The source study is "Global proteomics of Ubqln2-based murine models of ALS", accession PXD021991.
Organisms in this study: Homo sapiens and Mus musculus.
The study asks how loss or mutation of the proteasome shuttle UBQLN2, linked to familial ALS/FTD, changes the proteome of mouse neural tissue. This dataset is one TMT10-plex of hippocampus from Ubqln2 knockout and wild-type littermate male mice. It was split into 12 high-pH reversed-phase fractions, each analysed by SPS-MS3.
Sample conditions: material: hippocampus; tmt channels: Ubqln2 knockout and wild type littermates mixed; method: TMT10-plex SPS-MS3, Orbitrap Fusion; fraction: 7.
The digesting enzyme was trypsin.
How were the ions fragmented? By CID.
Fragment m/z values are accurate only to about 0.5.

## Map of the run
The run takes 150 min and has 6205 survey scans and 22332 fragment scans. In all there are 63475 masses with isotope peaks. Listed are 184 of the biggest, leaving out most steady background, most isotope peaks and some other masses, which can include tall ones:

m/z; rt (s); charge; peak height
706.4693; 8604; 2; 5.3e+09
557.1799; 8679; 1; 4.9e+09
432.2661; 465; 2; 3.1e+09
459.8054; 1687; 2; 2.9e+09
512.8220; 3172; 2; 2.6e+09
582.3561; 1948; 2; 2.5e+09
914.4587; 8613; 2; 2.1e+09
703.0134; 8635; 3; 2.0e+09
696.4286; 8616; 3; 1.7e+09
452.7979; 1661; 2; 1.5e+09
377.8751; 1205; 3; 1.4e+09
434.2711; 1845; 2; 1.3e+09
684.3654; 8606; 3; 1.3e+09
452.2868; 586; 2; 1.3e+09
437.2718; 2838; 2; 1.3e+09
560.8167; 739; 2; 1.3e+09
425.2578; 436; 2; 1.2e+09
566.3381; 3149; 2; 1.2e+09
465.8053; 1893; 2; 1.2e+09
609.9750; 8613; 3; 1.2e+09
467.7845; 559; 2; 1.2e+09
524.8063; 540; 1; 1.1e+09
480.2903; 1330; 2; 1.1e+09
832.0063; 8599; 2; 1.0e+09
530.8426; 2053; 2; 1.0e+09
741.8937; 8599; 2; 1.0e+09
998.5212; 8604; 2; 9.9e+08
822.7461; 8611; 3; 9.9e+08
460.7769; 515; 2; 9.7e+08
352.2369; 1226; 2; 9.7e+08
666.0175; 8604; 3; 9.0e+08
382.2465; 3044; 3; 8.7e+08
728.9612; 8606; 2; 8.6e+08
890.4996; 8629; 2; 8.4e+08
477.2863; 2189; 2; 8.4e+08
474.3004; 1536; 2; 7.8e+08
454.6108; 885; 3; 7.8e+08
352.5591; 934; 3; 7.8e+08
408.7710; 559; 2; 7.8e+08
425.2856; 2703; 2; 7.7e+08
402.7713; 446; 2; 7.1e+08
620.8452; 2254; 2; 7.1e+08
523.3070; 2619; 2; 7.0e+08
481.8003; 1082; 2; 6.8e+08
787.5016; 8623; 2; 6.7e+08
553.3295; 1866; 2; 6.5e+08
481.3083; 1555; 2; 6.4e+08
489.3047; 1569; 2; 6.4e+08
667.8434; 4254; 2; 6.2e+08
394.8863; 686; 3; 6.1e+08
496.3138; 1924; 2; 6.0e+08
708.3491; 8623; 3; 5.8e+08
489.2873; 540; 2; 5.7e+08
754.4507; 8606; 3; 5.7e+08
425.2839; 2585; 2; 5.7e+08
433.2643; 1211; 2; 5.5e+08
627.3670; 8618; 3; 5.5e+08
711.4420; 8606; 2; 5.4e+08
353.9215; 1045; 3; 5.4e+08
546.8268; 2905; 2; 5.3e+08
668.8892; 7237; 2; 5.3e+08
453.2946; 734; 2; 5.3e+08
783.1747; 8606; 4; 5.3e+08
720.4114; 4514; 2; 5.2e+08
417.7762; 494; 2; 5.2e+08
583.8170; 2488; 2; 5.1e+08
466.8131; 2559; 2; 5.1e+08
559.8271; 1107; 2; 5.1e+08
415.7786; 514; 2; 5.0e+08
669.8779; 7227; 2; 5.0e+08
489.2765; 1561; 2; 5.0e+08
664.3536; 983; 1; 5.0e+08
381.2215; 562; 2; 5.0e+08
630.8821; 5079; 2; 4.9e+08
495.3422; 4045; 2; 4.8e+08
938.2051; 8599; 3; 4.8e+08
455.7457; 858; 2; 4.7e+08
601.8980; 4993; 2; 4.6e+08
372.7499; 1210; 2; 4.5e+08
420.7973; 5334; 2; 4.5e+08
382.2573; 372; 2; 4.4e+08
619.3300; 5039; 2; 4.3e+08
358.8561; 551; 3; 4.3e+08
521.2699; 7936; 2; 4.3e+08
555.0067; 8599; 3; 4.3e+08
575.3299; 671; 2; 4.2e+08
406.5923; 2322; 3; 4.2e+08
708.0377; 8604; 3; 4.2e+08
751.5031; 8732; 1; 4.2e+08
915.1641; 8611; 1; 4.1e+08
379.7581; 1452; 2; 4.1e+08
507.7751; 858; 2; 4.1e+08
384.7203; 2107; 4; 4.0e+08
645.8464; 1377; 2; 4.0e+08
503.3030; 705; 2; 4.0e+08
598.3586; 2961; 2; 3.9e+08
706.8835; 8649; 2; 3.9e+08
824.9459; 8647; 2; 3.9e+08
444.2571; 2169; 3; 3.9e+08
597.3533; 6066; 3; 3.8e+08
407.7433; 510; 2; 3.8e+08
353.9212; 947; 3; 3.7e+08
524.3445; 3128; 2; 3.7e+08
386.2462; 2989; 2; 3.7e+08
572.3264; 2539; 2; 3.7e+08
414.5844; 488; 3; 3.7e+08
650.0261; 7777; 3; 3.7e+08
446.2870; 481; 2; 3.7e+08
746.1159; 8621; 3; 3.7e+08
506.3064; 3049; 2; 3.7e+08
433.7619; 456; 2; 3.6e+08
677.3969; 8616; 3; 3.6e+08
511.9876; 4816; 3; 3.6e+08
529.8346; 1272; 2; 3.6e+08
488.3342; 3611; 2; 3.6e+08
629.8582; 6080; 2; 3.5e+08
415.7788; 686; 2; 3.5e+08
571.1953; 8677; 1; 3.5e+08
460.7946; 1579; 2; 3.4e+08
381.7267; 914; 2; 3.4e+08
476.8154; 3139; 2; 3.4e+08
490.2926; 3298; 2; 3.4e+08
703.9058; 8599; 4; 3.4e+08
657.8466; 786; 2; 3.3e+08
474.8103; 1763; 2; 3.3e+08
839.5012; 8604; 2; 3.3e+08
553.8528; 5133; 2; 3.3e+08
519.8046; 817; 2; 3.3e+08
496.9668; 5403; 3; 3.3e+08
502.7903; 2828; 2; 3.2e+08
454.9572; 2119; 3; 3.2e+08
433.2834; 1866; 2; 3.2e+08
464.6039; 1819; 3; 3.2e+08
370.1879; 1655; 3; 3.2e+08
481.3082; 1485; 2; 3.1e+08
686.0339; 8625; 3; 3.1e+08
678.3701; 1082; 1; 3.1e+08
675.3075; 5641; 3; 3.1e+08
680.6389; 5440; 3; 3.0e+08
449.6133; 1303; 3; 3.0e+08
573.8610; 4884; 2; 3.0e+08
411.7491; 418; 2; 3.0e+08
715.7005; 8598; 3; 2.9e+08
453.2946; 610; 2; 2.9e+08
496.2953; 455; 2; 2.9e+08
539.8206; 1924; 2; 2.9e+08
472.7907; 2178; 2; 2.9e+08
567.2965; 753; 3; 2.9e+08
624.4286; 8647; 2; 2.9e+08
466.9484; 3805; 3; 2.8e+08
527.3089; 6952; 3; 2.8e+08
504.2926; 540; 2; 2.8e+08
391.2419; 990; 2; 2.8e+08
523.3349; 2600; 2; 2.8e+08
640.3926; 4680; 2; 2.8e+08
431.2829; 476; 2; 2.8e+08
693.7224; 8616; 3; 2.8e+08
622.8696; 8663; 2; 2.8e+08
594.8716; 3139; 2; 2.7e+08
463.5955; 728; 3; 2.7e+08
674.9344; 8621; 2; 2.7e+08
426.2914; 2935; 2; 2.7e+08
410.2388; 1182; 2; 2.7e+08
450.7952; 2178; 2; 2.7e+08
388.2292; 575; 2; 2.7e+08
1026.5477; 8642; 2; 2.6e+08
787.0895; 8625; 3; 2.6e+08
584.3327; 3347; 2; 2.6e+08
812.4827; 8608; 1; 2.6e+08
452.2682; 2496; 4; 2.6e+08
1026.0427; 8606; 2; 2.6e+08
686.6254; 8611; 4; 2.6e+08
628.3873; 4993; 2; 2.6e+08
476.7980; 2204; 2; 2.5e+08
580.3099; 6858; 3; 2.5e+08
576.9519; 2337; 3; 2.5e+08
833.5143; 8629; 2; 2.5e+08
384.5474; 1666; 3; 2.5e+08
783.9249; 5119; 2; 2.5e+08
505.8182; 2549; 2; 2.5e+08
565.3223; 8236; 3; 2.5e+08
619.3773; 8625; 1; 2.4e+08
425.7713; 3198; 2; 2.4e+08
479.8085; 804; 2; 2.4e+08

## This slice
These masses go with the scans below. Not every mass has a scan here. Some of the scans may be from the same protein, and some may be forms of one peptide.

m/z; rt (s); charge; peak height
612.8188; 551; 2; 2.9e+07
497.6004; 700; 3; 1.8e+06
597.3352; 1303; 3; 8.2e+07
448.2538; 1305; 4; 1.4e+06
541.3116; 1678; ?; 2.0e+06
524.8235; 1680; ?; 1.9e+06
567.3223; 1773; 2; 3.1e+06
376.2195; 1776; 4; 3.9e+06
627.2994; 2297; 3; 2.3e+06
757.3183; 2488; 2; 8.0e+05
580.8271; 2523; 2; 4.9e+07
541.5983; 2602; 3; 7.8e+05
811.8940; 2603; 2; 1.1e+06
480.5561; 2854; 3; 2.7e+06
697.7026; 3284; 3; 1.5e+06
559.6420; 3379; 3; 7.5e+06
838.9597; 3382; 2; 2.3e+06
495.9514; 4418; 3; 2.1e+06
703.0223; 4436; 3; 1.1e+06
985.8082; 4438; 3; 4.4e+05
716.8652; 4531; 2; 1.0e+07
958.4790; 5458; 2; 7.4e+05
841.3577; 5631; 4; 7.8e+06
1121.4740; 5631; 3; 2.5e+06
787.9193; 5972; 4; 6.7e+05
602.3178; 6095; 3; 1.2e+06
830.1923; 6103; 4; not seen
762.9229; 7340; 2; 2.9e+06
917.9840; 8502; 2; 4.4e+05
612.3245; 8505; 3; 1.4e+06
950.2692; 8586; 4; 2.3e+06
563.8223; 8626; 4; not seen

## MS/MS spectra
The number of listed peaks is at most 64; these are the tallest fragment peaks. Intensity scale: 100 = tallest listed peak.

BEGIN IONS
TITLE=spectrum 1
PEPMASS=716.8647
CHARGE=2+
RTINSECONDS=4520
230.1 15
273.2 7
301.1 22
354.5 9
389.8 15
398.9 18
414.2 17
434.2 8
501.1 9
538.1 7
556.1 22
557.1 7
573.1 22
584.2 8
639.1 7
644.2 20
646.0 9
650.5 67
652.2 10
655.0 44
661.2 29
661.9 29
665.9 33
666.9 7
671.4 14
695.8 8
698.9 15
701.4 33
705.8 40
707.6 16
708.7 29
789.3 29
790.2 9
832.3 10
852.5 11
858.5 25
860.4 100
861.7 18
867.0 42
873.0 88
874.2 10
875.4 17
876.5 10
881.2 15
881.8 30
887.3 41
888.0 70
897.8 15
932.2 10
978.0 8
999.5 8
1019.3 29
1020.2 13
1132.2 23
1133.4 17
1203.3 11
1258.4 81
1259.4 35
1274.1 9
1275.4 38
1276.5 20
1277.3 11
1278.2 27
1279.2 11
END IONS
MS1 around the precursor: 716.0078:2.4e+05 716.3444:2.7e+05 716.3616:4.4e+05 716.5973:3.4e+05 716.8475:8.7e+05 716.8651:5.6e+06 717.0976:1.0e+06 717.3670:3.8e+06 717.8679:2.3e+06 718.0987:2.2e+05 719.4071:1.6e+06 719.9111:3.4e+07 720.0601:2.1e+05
Shortlist:
- [+229.1629]-ALSC[+57.0215]QAPWDR (0.99)
Protein: Leucine-rich repeat-containing protein 7 (Lrrc7, Q80TE7)
Labelled peaks: 860.4: b6+ | 1258.4: b9+ | 1259.4: b9+ iso1 | 1019.3: y8+ | 789.3: b5+ | 661.2: b4+ | 573.1: y4+ | 556.1: y4-NH3+ | 301.1: b1+ | 644.2: y5+ | 414.2: b2+ | 707.6: prec-H2O++ | 1020.2: y8+ iso1 | 932.2: y7+ | 832.3: a6+ | 790.2: b5+ iso1 | 501.1: b3+ | 557.1: y4-NH3+ iso1 | 273.2: a1+

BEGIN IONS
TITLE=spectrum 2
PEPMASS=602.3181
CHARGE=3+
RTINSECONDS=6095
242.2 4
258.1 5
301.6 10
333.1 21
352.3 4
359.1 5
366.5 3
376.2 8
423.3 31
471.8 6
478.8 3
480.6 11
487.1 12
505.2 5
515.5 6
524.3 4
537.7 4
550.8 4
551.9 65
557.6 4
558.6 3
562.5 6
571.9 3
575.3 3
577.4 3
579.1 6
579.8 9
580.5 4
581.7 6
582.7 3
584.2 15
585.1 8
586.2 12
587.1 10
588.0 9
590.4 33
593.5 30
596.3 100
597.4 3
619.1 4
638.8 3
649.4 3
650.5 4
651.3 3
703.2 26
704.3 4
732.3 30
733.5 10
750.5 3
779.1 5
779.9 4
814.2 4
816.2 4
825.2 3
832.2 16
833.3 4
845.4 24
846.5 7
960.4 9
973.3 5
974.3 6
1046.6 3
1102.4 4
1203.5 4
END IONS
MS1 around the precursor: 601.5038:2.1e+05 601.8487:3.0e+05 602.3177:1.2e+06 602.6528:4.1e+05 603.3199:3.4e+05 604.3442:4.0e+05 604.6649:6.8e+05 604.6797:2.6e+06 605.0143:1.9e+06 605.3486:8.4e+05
Shortlist:
- [+229.1629]-QGFGLLQETPGDGTR (0.99)
Protein: Inositol hexakisphosphate and diphosphoinositol-pentakisphosphate kinase 1 (Ppip5k1, A2ARP1)
Labelled peaks: 596.3: prec-H2O+++ | 551.9: b8++ | 423.3: b6++ | 732.3: b5+ | 593.5: b9-H2O++ or y11++ | 703.2: y7+ | 845.4: b6+ | 333.1: y3+ | 832.2: y8+ | 584.2: y6-H2O+ | 487.1: b7++ or y5-H2O+ | 480.6: y9++ | 301.6: y6++ | 733.5: b5+ iso1 | 960.4: y9+ | 846.5: b6+ iso1 | 258.1: y2-H2O+ | 505.2: y5+ | 704.3: y7+ iso1 | 352.3: y7++ | 833.3: y8+ iso1 | 814.2: y8-H2O+

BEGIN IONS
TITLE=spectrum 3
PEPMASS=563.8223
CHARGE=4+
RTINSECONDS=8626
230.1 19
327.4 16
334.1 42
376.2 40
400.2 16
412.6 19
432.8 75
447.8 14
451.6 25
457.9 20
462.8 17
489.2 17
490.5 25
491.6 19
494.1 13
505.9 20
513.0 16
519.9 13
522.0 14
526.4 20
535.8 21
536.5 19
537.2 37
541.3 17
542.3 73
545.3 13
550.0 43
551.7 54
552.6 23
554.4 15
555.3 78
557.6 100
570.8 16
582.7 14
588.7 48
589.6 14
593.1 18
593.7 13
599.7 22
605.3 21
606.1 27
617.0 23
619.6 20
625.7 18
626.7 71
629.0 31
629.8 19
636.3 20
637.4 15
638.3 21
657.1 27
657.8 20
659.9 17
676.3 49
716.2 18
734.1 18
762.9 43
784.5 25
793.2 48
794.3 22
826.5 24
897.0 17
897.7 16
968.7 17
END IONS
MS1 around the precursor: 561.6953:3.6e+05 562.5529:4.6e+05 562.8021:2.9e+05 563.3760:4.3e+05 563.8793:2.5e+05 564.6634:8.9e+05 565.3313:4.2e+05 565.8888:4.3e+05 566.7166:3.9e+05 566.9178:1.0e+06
Shortlist: no reliable match

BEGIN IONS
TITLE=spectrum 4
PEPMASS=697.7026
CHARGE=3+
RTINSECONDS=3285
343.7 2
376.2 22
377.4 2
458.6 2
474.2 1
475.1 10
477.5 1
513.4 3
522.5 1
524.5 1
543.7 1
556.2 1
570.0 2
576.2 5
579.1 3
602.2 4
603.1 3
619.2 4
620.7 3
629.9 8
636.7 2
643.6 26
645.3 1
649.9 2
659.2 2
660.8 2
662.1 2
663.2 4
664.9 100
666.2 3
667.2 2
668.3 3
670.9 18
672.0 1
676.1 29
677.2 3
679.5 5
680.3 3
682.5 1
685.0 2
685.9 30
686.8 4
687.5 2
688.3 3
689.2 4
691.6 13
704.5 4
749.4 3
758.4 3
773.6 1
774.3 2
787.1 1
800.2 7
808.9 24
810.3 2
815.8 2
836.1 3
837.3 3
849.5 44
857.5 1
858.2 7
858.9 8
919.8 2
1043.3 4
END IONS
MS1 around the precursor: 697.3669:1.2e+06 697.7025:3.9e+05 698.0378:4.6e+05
Shortlist:
- [+229.1629]-VEN[+0.9840]SNPTANTEQTVK[+229.1629] (0.65)
- [+229.1629]-VENSN[+0.9840]PTANTEQTVK[+229.1629] (0.25)
Protein: Leucine-rich repeat-containing protein 7 (Lrrc7, Q80TE7)
Labelled peaks, assuming the first: 849.5: b14-H2O++ | 808.9: b13++ | 376.2: y1+ | 691.6: prec-H2O+++ | 475.1: y2+ | 629.9: b10++ | 576.2: y3+ | 1043.3: b8+ | 704.5: y4+ | 579.1: b9++ | 758.4: b12++ | 774.3: b5+

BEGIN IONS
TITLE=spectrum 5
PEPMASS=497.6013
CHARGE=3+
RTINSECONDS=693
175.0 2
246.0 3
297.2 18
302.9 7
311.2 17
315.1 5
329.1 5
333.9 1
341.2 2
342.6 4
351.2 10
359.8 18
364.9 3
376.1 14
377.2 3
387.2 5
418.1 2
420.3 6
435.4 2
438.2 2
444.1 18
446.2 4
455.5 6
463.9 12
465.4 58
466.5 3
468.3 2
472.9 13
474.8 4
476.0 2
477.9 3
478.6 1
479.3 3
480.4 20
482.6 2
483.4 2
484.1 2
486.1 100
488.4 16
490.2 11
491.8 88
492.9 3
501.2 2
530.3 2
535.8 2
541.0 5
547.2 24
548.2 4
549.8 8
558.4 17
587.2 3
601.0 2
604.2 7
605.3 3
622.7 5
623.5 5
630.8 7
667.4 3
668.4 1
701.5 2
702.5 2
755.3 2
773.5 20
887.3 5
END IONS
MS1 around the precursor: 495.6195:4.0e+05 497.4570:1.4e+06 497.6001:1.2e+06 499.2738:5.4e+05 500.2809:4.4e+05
Shortlist:
- [+229.1629]-TSEPENNNK[+229.1629] (0.98)
Protein: Transcription factor Sp4 (Sp4, Q62445)
Labelled peaks: 491.8: prec-H2O+++ | 547.2: b3+ | 444.1: b6++ | 359.8: y4++ | 558.4: b8++ | 376.1: y1+ | 472.9: y6++ | 490.2: y2+ | 604.2: y3+ | 387.2: b5++ | 887.3: b6+ | 548.2: b3+ iso1 | 377.2: y1+ iso1 | 605.3: y3+ iso1 | 587.2: y3-NH3+

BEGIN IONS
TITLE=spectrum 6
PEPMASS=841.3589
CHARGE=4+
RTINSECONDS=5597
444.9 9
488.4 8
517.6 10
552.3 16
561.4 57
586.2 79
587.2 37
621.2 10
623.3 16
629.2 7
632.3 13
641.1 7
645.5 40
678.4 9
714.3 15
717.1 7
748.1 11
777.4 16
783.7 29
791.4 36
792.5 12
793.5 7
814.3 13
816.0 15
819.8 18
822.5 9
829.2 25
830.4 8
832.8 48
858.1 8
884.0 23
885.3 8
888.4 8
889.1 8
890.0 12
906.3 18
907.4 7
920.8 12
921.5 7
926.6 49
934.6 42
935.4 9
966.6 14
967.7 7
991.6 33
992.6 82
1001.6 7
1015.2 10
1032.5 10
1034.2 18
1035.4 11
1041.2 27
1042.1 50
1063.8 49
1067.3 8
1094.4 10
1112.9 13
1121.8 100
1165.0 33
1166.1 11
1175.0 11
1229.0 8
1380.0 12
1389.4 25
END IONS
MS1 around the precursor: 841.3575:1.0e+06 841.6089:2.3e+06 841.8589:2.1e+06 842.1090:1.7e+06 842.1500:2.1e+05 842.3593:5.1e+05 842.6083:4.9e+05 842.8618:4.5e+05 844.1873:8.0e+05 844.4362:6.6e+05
Shortlist:
- [+229.1629]-C[+57.0215]AC[+57.0215]GLDQSC[+57.0215]VDPALHC[+57.0215]NC[+57.0215]DADQPQWR (0.99)
Protein: Contactin-associated protein 1 (Cntnap1, O54991)
Labelled peaks: 1121.8: y18++ | 586.2: y4+ | 832.8: b13++ | 934.6: y15++ | 587.2: y4+ iso1 | 791.4: b5+ | 1165.0: y19++ | 991.6: y16++ or y25+++ | 1041.2: y17++ | 1389.4: b22++ | 829.2: y6+ | 819.8: y20+++ | 906.3: b6+ | 1034.2: b7+ | 623.3: y15+++ | 714.3: y5+ | 792.5: b5+ iso1 | 1380.0: b22-H2O++ | 748.1: y18+++ or b11++ | 1035.4: b7+ iso1 | 1032.5: y17-H2O++ | 621.2: b3+ | 1015.2: y8+ | 1094.4: b17++ | 889.1: b14++ | 858.1: y21+++ | 888.4: b6-H2O+ | 1229.0: y20++ | 907.4: b6+ iso1 | 641.1: b9++

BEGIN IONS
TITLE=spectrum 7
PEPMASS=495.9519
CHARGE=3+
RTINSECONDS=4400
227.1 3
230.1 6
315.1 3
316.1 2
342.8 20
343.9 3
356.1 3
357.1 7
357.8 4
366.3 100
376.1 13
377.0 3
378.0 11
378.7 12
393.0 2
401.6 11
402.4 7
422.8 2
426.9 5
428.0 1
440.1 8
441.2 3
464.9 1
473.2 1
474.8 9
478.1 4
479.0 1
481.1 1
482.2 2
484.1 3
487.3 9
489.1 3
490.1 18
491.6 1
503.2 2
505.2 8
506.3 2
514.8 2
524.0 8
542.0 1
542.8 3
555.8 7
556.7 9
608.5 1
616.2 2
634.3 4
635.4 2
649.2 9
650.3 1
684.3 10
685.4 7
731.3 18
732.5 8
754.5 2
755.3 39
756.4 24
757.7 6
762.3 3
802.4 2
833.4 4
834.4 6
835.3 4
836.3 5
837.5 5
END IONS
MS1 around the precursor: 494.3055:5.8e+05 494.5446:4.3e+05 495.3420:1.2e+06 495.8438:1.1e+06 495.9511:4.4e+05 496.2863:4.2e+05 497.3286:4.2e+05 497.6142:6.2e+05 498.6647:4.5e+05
Shortlist:
- [+229.1629]-PLPM[+15.9949]APEEK[+229.1629] (0.90)
- [+229.1629]-PLP[+15.9949]MAPEEK[+229.1629] (0.05)
Protein: Serine/threonine-protein kinase PAK 3 (Pak3, Q61036)
Labelled peaks, assuming the first: 366.3: y4++ | 755.3: b5+ | 756.4: b5+ iso1 | 342.8: b4++ | 731.3: y4+ | 490.1: prec-H2O+++ | 376.1: y1+ | 378.7: b5++ | 401.6: y5++ | 684.3: b4+ | 487.3: y2-H2O+ | 524.0: y7++ | 505.2: y2+ | 440.1: b2+ | 555.8: b8++ | 834.4: b6-H2O+ | 634.3: y3+ | 835.3: b6-H2O+ iso1 | 377.0: y1+ iso1 | 441.2: b2+ iso1 | 616.2: y3-H2O+ | 506.3: y2+ iso1 | 802.4: y5+ | 635.4: y3+ iso1

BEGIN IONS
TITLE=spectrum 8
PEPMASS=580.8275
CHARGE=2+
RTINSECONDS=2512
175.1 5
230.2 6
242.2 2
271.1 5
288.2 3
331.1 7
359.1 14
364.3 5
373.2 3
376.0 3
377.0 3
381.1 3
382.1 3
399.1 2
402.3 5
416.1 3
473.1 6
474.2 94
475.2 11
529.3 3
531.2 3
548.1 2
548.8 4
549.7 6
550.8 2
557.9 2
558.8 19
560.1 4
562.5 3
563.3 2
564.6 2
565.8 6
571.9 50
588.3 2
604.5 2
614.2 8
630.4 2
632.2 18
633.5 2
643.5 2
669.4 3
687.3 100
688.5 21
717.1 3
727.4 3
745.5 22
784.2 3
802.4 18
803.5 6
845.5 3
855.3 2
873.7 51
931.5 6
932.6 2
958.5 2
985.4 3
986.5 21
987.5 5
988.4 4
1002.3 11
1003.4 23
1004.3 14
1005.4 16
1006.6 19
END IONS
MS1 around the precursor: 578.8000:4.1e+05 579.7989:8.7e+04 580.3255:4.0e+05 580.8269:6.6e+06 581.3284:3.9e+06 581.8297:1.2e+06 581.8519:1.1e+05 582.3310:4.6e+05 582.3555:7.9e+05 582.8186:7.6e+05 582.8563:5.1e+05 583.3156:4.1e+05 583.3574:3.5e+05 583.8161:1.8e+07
Shortlist:
- [+229.1629]-EDGTLQLR (0.99)
Protein: Contactin-associated protein 1 (Cntnap1, O54991)
Labelled peaks: 687.3: y6+ | 474.2: b2+ | 571.9: prec-H2O++ | 745.5: b5+ | 688.5: y6+ iso1 | 986.5: b7+ | 632.2: b4+ | 802.4: y7+ | 359.1: b1+ | 475.2: b2+ iso1 | 614.2: b4-H2O+ | 331.1: a1+ | 803.5: y7+ iso1 | 271.1: y2-NH3+ | 175.1: y1+ | 987.5: b7+ iso1 | 669.4: y6-H2O+ | 529.3: y4+ | 727.4: b5-H2O+ | 288.2: y2+ | 416.1: y3+ | 531.2: b3+ | 855.3: b6-H2O+ | 630.4: y5+ | 399.1: y3-NH3+

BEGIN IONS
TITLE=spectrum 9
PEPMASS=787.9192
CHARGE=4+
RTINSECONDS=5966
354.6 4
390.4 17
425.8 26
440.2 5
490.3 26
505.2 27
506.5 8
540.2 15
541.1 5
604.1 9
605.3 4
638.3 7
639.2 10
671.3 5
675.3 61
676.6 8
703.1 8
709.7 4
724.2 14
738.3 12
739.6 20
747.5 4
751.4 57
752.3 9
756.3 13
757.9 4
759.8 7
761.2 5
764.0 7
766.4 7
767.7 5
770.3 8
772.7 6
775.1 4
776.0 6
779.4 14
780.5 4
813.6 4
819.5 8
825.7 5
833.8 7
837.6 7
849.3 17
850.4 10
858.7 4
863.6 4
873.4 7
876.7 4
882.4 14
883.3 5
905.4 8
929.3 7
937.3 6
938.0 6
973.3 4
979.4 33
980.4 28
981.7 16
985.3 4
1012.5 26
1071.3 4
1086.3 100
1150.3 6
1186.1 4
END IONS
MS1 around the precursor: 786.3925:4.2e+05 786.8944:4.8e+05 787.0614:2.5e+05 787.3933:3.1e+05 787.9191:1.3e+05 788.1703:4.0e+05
Shortlist:
- [+229.1629]-APAAPAAAEPQAEAPAAAASSEQSVAVK[+229.1629]E (0.90)
Protein: Brain acid soluble protein 1 (Basp1, Q91XV3)
Labelled peaks: 675.3: y4+ | 751.4: a7+ | 979.4: b9+ | 505.2: y2+ | 490.3: b9++ | 390.4: b7++ | 540.2: b4+ | 779.4: b7+ | 738.3: b14++ | 837.6: y15++ | 541.1: b4+ iso1 | 780.5: b7+ iso1

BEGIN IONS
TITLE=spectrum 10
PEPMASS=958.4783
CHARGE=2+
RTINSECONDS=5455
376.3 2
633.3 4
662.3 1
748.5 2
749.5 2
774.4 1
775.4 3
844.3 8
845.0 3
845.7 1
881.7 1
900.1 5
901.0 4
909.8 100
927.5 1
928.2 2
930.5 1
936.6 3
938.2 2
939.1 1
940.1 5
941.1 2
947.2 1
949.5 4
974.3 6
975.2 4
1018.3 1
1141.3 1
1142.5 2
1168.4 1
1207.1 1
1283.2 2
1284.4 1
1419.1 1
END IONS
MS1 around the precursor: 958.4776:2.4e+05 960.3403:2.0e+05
Shortlist:
- [+229.1629]-TVTMIS[+79.9663]PEDEQK[+229.1629] (0.99)
Protein: Uncharacterized protein KIAA0513 (Kiaa0513, Q8R0A7)
Labelled peaks: 909.8: prec-H3PO4++ | 844.3: b6-H3PO4+ | 974.3: y6+ | 975.2: y6+ iso1 | 633.3: y3+ | 949.5: prec-H2O++ | 775.4: b5+

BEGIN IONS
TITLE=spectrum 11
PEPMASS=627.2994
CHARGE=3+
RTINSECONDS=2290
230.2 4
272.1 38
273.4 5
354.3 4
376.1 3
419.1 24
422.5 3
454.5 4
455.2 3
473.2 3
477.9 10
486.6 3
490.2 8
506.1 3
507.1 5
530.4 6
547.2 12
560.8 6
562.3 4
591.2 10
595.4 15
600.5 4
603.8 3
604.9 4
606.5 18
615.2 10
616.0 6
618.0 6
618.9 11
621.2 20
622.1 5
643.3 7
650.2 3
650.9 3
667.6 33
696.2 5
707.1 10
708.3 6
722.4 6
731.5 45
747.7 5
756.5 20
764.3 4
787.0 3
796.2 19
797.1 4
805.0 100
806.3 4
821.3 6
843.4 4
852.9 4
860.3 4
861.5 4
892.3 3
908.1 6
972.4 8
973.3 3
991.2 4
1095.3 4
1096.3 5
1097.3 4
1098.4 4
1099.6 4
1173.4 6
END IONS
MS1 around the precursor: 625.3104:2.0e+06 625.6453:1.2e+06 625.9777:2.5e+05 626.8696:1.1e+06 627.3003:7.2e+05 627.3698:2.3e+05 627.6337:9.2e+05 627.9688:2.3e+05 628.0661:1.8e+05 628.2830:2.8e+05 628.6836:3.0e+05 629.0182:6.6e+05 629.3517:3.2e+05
Shortlist:
- [+229.1629]-VQGELSESNC[+57.0215]GAM[+15.9949]PR (0.99)
Protein: Contactin-associated protein 1 (Cntnap1, O54991)
Labelled peaks: 805.0: b13++ | 731.5: b12++ | 272.1: y2+ | 667.6: b10++ | 419.1: y3+ | 621.2: prec-H2O+++ | 756.5: b5+ | 796.2: b13-H2O++ or b13-NH3++ | 547.2: y5+ | 618.9: y11++ | 615.2: a4+ | 477.9: b7-H2O++ | 707.1: y6+ | 490.2: y4+ | 972.4: b7+ | 643.3: b4+ | 821.3: y7+ | 1173.4: b9+ | 708.3: y6+ iso1 | 843.4: b6+ | 973.3: b7+ iso1

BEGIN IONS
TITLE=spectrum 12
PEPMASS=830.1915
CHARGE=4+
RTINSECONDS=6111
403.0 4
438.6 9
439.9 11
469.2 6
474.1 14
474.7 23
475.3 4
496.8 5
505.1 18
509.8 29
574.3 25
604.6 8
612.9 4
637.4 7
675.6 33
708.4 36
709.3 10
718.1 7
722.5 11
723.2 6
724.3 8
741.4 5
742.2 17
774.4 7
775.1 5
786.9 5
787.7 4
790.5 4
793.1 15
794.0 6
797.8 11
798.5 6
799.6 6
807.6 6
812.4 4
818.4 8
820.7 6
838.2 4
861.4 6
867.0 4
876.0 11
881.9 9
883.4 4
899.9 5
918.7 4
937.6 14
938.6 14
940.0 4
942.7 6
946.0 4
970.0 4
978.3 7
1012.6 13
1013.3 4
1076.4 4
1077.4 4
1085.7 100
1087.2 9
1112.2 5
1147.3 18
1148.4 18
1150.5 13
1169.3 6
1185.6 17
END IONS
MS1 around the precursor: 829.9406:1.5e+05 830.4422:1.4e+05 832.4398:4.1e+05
Shortlist:
- [+229.1629]-APAPAAPAAAEPQAEAPAAAASSEQSVAVK[+229.1629]E isolated at M+1 (0.90)
Protein: Brain acid soluble protein 1 (Basp1, Q91XV3)
Labelled peaks: 1085.7: y20++ | 708.4: b6+ | 675.6: y4+ | 509.8: b10++ | 574.3: b11++ | 505.1: y2+ | 1147.3: b11+ | 1185.6: y22++ | 937.6: y17++ | 1150.5: y21++ | 722.5: b14++ | 709.3: b6+ iso1 | 637.4: b5+ | 774.4: y5+ | 861.4: y6+ | 469.2: b3+ | 786.9: b15++

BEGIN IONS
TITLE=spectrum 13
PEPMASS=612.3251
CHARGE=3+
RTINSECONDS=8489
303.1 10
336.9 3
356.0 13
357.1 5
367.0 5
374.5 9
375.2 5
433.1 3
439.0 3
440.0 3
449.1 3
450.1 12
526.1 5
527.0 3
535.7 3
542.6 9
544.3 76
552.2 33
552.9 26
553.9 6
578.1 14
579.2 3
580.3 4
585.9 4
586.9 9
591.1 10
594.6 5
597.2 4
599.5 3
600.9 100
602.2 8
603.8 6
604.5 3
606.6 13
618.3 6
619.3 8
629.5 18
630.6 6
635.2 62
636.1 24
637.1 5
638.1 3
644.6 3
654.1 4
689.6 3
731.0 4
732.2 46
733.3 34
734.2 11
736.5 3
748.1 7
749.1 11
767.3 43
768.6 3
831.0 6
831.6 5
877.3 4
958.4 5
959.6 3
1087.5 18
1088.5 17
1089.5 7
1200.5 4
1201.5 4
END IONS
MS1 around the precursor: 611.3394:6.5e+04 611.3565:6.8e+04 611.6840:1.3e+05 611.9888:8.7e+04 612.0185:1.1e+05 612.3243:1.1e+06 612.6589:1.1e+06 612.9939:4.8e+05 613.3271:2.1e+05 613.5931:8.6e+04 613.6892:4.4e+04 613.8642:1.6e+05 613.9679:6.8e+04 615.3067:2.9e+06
Shortlist:
- [+229.1629]-LEFLPEEIGQM[+15.9949]QR (0.99)
Protein: Leucine-rich repeat-containing protein 7 (Lrrc7, Q80TE7)
Labelled peaks: 600.9: b8++ | 544.3: b7++ | 635.2: y5+ | 732.2: b4+ | 767.3: b11++ | 552.2: y9++ | 636.1: y5+ iso1 | 1087.5: b7+ | 629.5: b9++ | 578.1: y4+ | 606.6: prec-H2O+++ | 450.1: y3+ | 303.1: y2+ | 374.5: y6++ | 619.3: b3+ | 831.0: b12++ | 958.4: b6+ | 1200.5: b8+ | 1201.5: b8+ iso1 | 877.3: y7+ | 433.1: y3-NH3+ | 579.2: y4+ iso1

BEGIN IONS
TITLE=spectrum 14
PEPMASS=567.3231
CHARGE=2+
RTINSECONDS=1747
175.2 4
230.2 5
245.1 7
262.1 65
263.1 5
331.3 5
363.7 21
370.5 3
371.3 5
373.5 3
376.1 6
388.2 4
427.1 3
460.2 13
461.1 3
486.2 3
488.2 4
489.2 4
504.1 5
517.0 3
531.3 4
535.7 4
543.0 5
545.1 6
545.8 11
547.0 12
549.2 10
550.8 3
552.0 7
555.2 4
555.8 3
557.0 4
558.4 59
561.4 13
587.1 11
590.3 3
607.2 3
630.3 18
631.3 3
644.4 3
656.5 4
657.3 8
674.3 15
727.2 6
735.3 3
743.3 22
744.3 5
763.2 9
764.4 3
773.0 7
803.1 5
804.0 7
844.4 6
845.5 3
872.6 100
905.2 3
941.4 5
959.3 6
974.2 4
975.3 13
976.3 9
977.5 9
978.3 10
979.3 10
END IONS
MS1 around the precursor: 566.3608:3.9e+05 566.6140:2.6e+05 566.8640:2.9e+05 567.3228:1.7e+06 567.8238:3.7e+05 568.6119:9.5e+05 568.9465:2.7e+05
Shortlist:
- [+229.1629]-TEVAIESR (0.95)
Protein: tRNA-dihydrouridine(47) synthase [NAD(P)(+)]-like (Dus3l, Q91XI1)
Labelled peaks: 872.6: b6+ | 262.1: y2+ | 558.4: prec-H2O++ | 743.3: b5+ | 630.3: b4+ | 674.3: y6+ | 460.2: b2+ | 657.3: y6-NH3+ | 245.1: y2-NH3+ | 844.4: a6+ | 744.3: b5+ iso1 | 941.4: b7-H2O+ | 331.3: b1+ | 531.3: a3+ | 175.2: y1+ | 486.2: y4-H2O+ | 631.3: b4+ iso1 | 461.1: b2+ iso1

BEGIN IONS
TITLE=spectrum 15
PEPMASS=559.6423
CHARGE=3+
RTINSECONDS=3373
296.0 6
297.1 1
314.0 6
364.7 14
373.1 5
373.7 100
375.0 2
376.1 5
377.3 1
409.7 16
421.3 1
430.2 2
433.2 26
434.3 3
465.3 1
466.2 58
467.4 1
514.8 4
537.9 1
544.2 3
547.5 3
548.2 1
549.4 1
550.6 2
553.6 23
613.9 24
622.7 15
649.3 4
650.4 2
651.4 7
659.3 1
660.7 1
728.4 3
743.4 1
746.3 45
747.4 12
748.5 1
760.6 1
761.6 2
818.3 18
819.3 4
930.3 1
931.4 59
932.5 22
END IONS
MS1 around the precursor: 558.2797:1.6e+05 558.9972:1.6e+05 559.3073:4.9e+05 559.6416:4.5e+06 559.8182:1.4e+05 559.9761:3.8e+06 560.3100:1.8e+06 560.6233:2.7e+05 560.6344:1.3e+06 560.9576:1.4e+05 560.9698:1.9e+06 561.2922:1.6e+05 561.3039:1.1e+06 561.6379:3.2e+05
Shortlist:
- [+229.1629]-TEASEALPSEGK[+229.1629] (0.99)
Protein: Chromogranin-A (Chga, P26339)
Labelled peaks: 373.7: y5++ | 931.4: b7+ | 466.2: b7++ or y7++ | 746.3: y5+ | 433.2: y2+ | 613.9: b10-H2O++ | 553.6: prec-H2O+++ | 932.5: b7+ iso1 | 818.3: b6+ | 409.7: b6++ | 622.7: b10++ | 747.4: y5+ iso1 | 651.4: b11++ | 376.1: y1+ | 514.8: b8++ | 649.3: y4+ | 819.3: b6+ iso1 | 434.3: y2+ iso1 | 544.2: y3-H2O+ | 728.4: y5-H2O+ | 430.2: y6++ | 650.4: y4+ iso1 | 377.3: y1+ iso1

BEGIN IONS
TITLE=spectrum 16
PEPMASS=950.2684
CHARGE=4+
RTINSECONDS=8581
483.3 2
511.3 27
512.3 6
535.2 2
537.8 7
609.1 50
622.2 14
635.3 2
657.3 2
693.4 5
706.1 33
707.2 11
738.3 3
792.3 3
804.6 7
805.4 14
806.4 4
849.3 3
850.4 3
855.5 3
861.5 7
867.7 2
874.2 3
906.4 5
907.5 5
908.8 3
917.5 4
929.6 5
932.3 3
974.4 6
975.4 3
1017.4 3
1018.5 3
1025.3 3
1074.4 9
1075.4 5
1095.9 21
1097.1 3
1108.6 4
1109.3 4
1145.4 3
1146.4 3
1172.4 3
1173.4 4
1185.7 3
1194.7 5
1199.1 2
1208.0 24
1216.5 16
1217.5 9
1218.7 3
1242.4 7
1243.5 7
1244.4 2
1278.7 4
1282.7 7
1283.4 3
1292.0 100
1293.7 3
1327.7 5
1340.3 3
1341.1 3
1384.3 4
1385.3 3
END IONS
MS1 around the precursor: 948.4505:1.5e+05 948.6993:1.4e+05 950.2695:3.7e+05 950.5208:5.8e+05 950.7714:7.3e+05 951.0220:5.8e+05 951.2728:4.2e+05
Shortlist:
- [+229.1629]-APLPPSGPAQAPAPTPAPTQLPTPAPAPAPAPASGPGPR (0.90)
Protein: Contactin-associated protein 1 (Cntnap1, O54991)
Labelled peaks: 1292.0: y28++ | 609.1: b11++ | 706.1: y16++ | 511.3: b3+ | 1208.0: y26++ | 1095.9: b21++ | 1216.5: b11+ | 622.2: y14++ | 805.4: y18++ | 1074.4: y12+ | 1217.5: b11+ iso1 | 861.5: y19++ | 1242.4: y14+ | 512.3: b3+ iso1 | 906.4: y10+ | 1075.4: y12+ iso1 | 1108.6: y24++ | 738.3: y8+ | 849.3: b7+ | 1017.4: b9+

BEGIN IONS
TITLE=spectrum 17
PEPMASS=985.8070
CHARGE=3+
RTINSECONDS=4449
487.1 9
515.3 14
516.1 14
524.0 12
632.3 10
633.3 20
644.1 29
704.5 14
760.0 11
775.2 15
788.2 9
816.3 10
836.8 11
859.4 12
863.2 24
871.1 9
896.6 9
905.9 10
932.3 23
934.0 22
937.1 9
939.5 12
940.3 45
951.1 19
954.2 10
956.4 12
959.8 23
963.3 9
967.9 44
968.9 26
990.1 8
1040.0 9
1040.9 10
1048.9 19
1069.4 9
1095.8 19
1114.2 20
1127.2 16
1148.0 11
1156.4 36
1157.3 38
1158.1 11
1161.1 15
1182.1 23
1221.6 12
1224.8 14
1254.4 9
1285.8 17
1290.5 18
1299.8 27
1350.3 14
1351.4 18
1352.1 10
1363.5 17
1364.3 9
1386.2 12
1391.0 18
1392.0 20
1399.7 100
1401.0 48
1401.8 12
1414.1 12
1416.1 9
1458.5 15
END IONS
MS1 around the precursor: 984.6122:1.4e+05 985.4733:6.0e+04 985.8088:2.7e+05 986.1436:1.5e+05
Shortlist:
- [+229.1629]-GVEEGSAPAGC[+57.0215]GFRPASSENEEMK[+229.1629] isolated at M+1 (0.55)
Protein: Inositol hexakisphosphate and diphosphoinositol-pentakisphosphate kinase 1 (Ppip5k1, A2ARP1), if the peptide is right
Labelled peaks: 1156.4: y20++ | 644.1: b4+ | 1350.3: y10+ | 956.4: b8+ | 859.4: b7+ | 788.2: b6+ | 487.1: a3+

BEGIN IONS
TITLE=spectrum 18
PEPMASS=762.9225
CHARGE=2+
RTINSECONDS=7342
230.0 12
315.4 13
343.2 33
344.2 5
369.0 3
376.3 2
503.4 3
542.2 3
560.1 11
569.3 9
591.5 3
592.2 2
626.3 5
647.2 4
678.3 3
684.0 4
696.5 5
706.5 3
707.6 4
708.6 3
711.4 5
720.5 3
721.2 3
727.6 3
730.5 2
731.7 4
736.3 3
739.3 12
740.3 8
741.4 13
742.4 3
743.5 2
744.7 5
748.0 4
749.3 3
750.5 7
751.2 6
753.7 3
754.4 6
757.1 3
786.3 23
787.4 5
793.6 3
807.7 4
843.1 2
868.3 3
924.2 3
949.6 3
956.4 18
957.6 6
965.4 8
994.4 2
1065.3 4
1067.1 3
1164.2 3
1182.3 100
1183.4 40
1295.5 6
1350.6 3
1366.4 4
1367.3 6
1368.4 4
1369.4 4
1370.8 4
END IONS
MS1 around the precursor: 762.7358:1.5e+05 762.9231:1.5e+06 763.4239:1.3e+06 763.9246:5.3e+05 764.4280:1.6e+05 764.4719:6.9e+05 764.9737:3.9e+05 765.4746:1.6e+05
Shortlist:
- [+229.1629]-LPEGIPEQWAR (0.98)
Protein: Serine/threonine-protein kinase PAK 3 (Pak3, Q61036)
Labelled peaks: 1182.3: y10+ | 1183.4: y10+ iso1 | 343.2: b1+ | 786.3: y6+ | 956.4: y8+ | 739.3: b5+ | 560.1: y4+ | 569.3: b3+ | 965.4: b7+ | 740.3: b5+ iso1 | 957.6: y8+ iso1 | 787.4: y6+ iso1 | 626.3: b4+ | 711.4: a5+ | 542.2: y4-H2O+ | 1350.6: b10+

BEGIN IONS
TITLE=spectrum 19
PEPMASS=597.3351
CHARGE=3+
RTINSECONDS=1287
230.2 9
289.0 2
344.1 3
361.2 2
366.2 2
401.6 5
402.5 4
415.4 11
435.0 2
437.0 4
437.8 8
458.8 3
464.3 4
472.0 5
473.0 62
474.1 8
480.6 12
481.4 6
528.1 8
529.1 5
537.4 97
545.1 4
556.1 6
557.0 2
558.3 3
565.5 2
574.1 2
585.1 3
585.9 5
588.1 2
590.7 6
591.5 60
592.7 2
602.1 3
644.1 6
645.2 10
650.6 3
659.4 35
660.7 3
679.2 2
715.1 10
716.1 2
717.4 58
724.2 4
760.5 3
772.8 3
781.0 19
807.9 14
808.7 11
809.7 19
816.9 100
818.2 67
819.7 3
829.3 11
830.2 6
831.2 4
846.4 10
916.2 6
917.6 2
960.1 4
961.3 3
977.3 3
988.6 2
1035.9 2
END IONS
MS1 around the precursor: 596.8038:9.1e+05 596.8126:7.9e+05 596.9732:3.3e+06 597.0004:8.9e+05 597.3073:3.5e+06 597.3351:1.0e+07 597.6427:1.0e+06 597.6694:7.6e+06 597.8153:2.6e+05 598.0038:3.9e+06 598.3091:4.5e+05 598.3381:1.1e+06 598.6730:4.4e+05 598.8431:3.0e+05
Shortlist:
- [+229.1629]-NEEDENK[+229.1629]PK[+229.1629] (0.98)
Protein: Uncharacterized protein KIAA0513 (Kiaa0513, Q8R0A7)
Labelled peaks: 537.4: y5++ | 591.5: prec-H2O+++ | 717.4: b4+ | 659.4: y7++ or b7++ | 480.6: b6++ | 829.3: b5-NH3+ | 846.4: b5+ | 715.1: y8-H2O++ or y8-NH3++ | 830.2: b5-NH3+ iso1 | 585.1: b3-NH3+ | 344.1: b1+ | 602.1: b3+

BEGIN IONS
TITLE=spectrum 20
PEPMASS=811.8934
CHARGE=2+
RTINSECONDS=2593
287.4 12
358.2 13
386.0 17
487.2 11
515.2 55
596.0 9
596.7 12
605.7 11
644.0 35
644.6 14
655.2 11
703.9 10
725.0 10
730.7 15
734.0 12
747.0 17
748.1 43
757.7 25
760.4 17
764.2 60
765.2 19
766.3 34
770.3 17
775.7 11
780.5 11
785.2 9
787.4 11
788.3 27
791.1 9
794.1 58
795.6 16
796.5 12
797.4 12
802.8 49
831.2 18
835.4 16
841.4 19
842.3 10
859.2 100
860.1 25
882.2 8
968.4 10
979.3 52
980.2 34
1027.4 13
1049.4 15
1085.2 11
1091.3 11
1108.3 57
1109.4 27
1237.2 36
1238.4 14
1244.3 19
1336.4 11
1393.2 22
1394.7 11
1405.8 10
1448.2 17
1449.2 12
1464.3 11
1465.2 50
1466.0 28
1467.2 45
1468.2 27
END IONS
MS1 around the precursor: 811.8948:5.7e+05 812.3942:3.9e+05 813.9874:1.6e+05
Shortlist:
- [+229.1629]-GVEEGSAPAGC[+57.0215]GFR (0.99)
Protein: Inositol hexakisphosphate and diphosphoinositol-pentakisphosphate kinase 1 (Ppip5k1, A2ARP1)
Labelled peaks: 859.2: b7+ | 764.2: y7+ | 1108.3: y11+ | 515.2: b3+ | 979.3: y10+ | 802.8: prec-H2O++ | 1237.2: y12+ | 980.2: y10+ iso1 | 1109.4: y11+ iso1 | 788.3: b6+ | 860.1: b7+ iso1 | 1244.3: b11+ | 841.4: b7-H2O+ | 765.2: y7+ iso1 | 770.3: b6-H2O+ | 386.0: b2+ | 1238.4: y12+ iso1 | 358.2: a2+ | 1027.4: b9+ | 1091.3: y11-NH3+ | 1336.4: y13+ | 487.2: a3+ | 842.3: b7-H2O+ iso1 | 596.0: y5+

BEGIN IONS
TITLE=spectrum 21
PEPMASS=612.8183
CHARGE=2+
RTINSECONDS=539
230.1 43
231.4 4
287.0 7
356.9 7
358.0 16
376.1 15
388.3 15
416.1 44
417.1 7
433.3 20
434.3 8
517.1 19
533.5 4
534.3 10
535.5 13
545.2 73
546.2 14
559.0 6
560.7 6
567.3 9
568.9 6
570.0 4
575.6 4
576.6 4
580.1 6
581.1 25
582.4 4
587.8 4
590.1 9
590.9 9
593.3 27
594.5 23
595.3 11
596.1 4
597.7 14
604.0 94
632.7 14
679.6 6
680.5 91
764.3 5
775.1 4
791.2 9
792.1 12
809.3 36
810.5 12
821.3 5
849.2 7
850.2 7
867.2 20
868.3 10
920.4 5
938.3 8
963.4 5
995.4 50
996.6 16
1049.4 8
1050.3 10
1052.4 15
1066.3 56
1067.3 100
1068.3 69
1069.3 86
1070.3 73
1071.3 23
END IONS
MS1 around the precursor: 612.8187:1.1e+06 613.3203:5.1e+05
Shortlist:
- [+229.1629]-GEESC[+57.0215]GK[+229.1629] (0.99)
Protein: Leucine-rich repeat-containing protein 7 (Lrrc7, Q80TE7)
Labelled peaks: 604.0: prec-H2O++ | 545.2: b3+ | 416.1: b2+ | 809.3: y5+ | 593.3: y3+ | 433.3: y2+ | 517.1: a3+ | 376.1: y1+ | 388.3: a2+ | 546.2: b3+ iso1 | 791.2: y5-H2O+ | 938.3: y6+ | 434.3: y2+ iso1 | 849.2: b6+ | 287.0: b1+ | 417.1: b2+ iso1 | 764.3: a5+ | 821.3: a6+ | 920.4: y6-H2O+

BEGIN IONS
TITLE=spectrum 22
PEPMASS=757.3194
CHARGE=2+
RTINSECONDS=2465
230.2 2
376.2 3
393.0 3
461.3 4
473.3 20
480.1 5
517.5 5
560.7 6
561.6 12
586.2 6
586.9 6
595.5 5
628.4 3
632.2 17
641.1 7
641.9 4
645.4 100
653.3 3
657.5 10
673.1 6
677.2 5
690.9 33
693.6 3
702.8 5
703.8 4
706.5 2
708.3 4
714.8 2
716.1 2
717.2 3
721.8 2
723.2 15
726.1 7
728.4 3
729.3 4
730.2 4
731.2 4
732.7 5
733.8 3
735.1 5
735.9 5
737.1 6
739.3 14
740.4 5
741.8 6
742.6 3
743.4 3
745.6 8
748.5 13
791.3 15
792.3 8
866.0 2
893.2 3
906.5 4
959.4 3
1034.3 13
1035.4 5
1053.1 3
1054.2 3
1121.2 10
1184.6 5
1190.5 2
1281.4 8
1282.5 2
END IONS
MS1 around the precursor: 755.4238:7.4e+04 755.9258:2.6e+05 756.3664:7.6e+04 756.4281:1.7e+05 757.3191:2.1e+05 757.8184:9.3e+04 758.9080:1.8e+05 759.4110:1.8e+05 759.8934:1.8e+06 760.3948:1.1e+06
Shortlist:
- [+229.1629]-C[+57.0215]AC[+57.0215]GLDQSC[+57.0215]VD (0.99)
Protein: Contactin-associated protein 1 (Cntnap1, O54991)
Labelled peaks: 723.2: y6+ | 791.3: b5+ | 1034.3: b7+ | 748.5: prec-H2O++ | 1121.2: b8+ | 1281.4: b9+ | 792.3: b5+ iso1 | 480.1: y4+ | 393.0: y3+ | 893.2: y8+ | 1282.5: b9+ iso1

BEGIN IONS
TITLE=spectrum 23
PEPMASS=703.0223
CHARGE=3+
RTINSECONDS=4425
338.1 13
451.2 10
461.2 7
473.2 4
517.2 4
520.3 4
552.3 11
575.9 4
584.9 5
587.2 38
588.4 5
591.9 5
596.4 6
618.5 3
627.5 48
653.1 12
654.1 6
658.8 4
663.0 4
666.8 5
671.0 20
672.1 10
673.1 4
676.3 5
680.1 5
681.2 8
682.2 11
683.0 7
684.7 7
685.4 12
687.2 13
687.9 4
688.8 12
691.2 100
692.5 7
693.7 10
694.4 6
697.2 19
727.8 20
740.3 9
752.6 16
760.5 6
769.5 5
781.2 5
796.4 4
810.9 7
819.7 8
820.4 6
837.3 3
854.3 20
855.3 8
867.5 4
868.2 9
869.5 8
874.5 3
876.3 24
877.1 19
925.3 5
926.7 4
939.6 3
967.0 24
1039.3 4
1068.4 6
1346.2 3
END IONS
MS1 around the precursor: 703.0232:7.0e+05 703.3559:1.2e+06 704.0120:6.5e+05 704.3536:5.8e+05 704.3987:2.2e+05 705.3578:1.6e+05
Shortlist:
- [+229.1629]-EDIPPSAENANSTTLYR (0.99)
Protein: Serine/threonine-protein kinase PAK 3 (Pak3, Q61036)
Labelled peaks: 627.5: b10++ | 587.2: b3+ | 876.3: b15-H2O++ | 967.0: b16++ | 727.8: b12++ | 854.3: y7+ | 697.2: prec-H2O+++ | 338.1: y2+ | 653.1: y5+ | 552.3: y4+ | 451.2: y3+ | 868.2: b6+ | 740.3: y6+ | 855.3: y7+ iso1 | 1068.4: b8+ | 654.1: y5+ iso1 | 588.4: b3+ iso1 | 591.9: b9++ | 925.3: y8+ | 781.2: b5+ | 584.9: y10++ | 1039.3: y9+ | 520.3: y9++ | 837.3: y7-NH3+

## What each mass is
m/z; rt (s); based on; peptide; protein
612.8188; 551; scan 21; [+229.1629]-GEESC[+57.0215]GK[+229.1629]; Lrrc7
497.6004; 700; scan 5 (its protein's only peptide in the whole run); [+229.1629]-TSEPENNNK[+229.1629]; Sp4 (rests on one peptide)
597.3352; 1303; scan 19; [+229.1629]-NEEDENK[+229.1629]PK[+229.1629]; Kiaa0513
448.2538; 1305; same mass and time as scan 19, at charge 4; [+229.1629]-NEEDENK[+229.1629]PK[+229.1629]; Kiaa0513
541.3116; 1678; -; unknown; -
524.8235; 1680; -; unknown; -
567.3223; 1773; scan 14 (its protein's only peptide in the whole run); [+229.1629]-TEVAIESR; Dus3l (rests on one peptide)
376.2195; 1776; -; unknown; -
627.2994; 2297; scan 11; [+229.1629]-VQGELSESNC[+57.0215]GAM[+15.9949]PR; Cntnap1
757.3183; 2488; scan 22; [+229.1629]-C[+57.0215]AC[+57.0215]GLDQSC[+57.0215]VD; Cntnap1
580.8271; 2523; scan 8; [+229.1629]-EDGTLQLR; Cntnap1
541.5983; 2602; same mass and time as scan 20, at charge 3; [+229.1629]-GVEEGSAPAGC[+57.0215]GFR; Ppip5k1
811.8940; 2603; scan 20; [+229.1629]-GVEEGSAPAGC[+57.0215]GFR; Ppip5k1
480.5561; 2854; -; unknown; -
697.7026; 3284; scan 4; [+229.1629]-VEN[+0.9840]SNPTANTEQTVK[+229.1629] (site uncertain); Lrrc7
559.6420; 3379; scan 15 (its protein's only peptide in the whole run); [+229.1629]-TEASEALPSEGK[+229.1629]; Chga (rests on one peptide)
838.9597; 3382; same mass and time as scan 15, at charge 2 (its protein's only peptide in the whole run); [+229.1629]-TEASEALPSEGK[+229.1629]; Chga (rests on one peptide)
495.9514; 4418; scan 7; [+229.1629]-PLPM[+15.9949]APEEK[+229.1629] (site uncertain); Pak3
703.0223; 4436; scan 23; [+229.1629]-EDIPPSAENANSTTLYR; Pak3
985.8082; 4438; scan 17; [+229.1629]-GVEEGSAPAGC[+57.0215]GFRPASSENEEMK[+229.1629] isolated at M+1 (uncertain); Ppip5k1, if the peptide is right
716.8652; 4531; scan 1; [+229.1629]-ALSC[+57.0215]QAPWDR; Lrrc7
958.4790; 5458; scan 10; [+229.1629]-TVTMIS[+79.9663]PEDEQK[+229.1629]; Kiaa0513
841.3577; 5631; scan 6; [+229.1629]-C[+57.0215]AC[+57.0215]GLDQSC[+57.0215]VDPALHC[+57.0215]NC[+57.0215]DADQPQWR; Cntnap1
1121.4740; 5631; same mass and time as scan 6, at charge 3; [+229.1629]-C[+57.0215]AC[+57.0215]GLDQSC[+57.0215]VDPALHC[+57.0215]NC[+57.0215]DADQPQWR; Cntnap1
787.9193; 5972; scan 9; [+229.1629]-APAAPAAAEPQAEAPAAAASSEQSVAVK[+229.1629]E; Basp1
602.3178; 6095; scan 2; [+229.1629]-QGFGLLQETPGDGTR; Ppip5k1
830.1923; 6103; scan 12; [+229.1629]-APAPAAPAAAEPQAEAPAAAASSEQSVAVK[+229.1629]E isolated at M+1; Basp1
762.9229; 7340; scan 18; [+229.1629]-LPEGIPEQWAR; Pak3
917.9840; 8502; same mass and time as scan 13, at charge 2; [+229.1629]-LEFLPEEIGQM[+15.9949]QR; Lrrc7
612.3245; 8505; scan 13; [+229.1629]-LEFLPEEIGQM[+15.9949]QR; Lrrc7
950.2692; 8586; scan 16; [+229.1629]-APLPPSGPAQAPAPTPAPTQLPTPAPAPAPAPASGPGPR; Cntnap1
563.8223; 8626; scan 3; unknown; -

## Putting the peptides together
- Scans 1, 4, 13 and 21: 4 peptides of Leucine-rich repeat-containing protein 7 (Lrrc7, Q80TE7). These scans cover residues 357-369, 478-487, 596-610 and 1259-1265 of its 1490 residues.
- Scans 2 and 20: 2 peptides of Inositol hexakisphosphate and diphosphoinositol-pentakisphosphate kinase 1 (Ppip5k1, A2ARP1). These scans cover residues 911-924 and 1204-1218 of its 1436 residues. Scan 17 may belong here too.
- Scans 6, 8, 11, 16 and 22: 5 peptides of Contactin-associated protein 1 (Cntnap1, O54991). These scans cover residues 716-741, 1115-1122, 1242-1256 and 1333-1371 of its 1385 residues.
- Scans 7, 18 and 23: 3 peptides of Serine/threonine-protein kinase PAK 3 (Pak3, Q61036). These scans cover residues 34-42, 105-115 and 234-250 of its 559 residues.
- Scans 9 and 12: 2 peptides of Brain acid soluble protein 1 (Basp1, Q91XV3). These scans cover residues 196-226 of its 226 residues.
- Scans 10 and 19: 2 peptides of Uncharacterized protein KIAA0513 (Kiaa0513, Q8R0A7). These scans cover residues 256-264 and 270-281 of its 407 residues.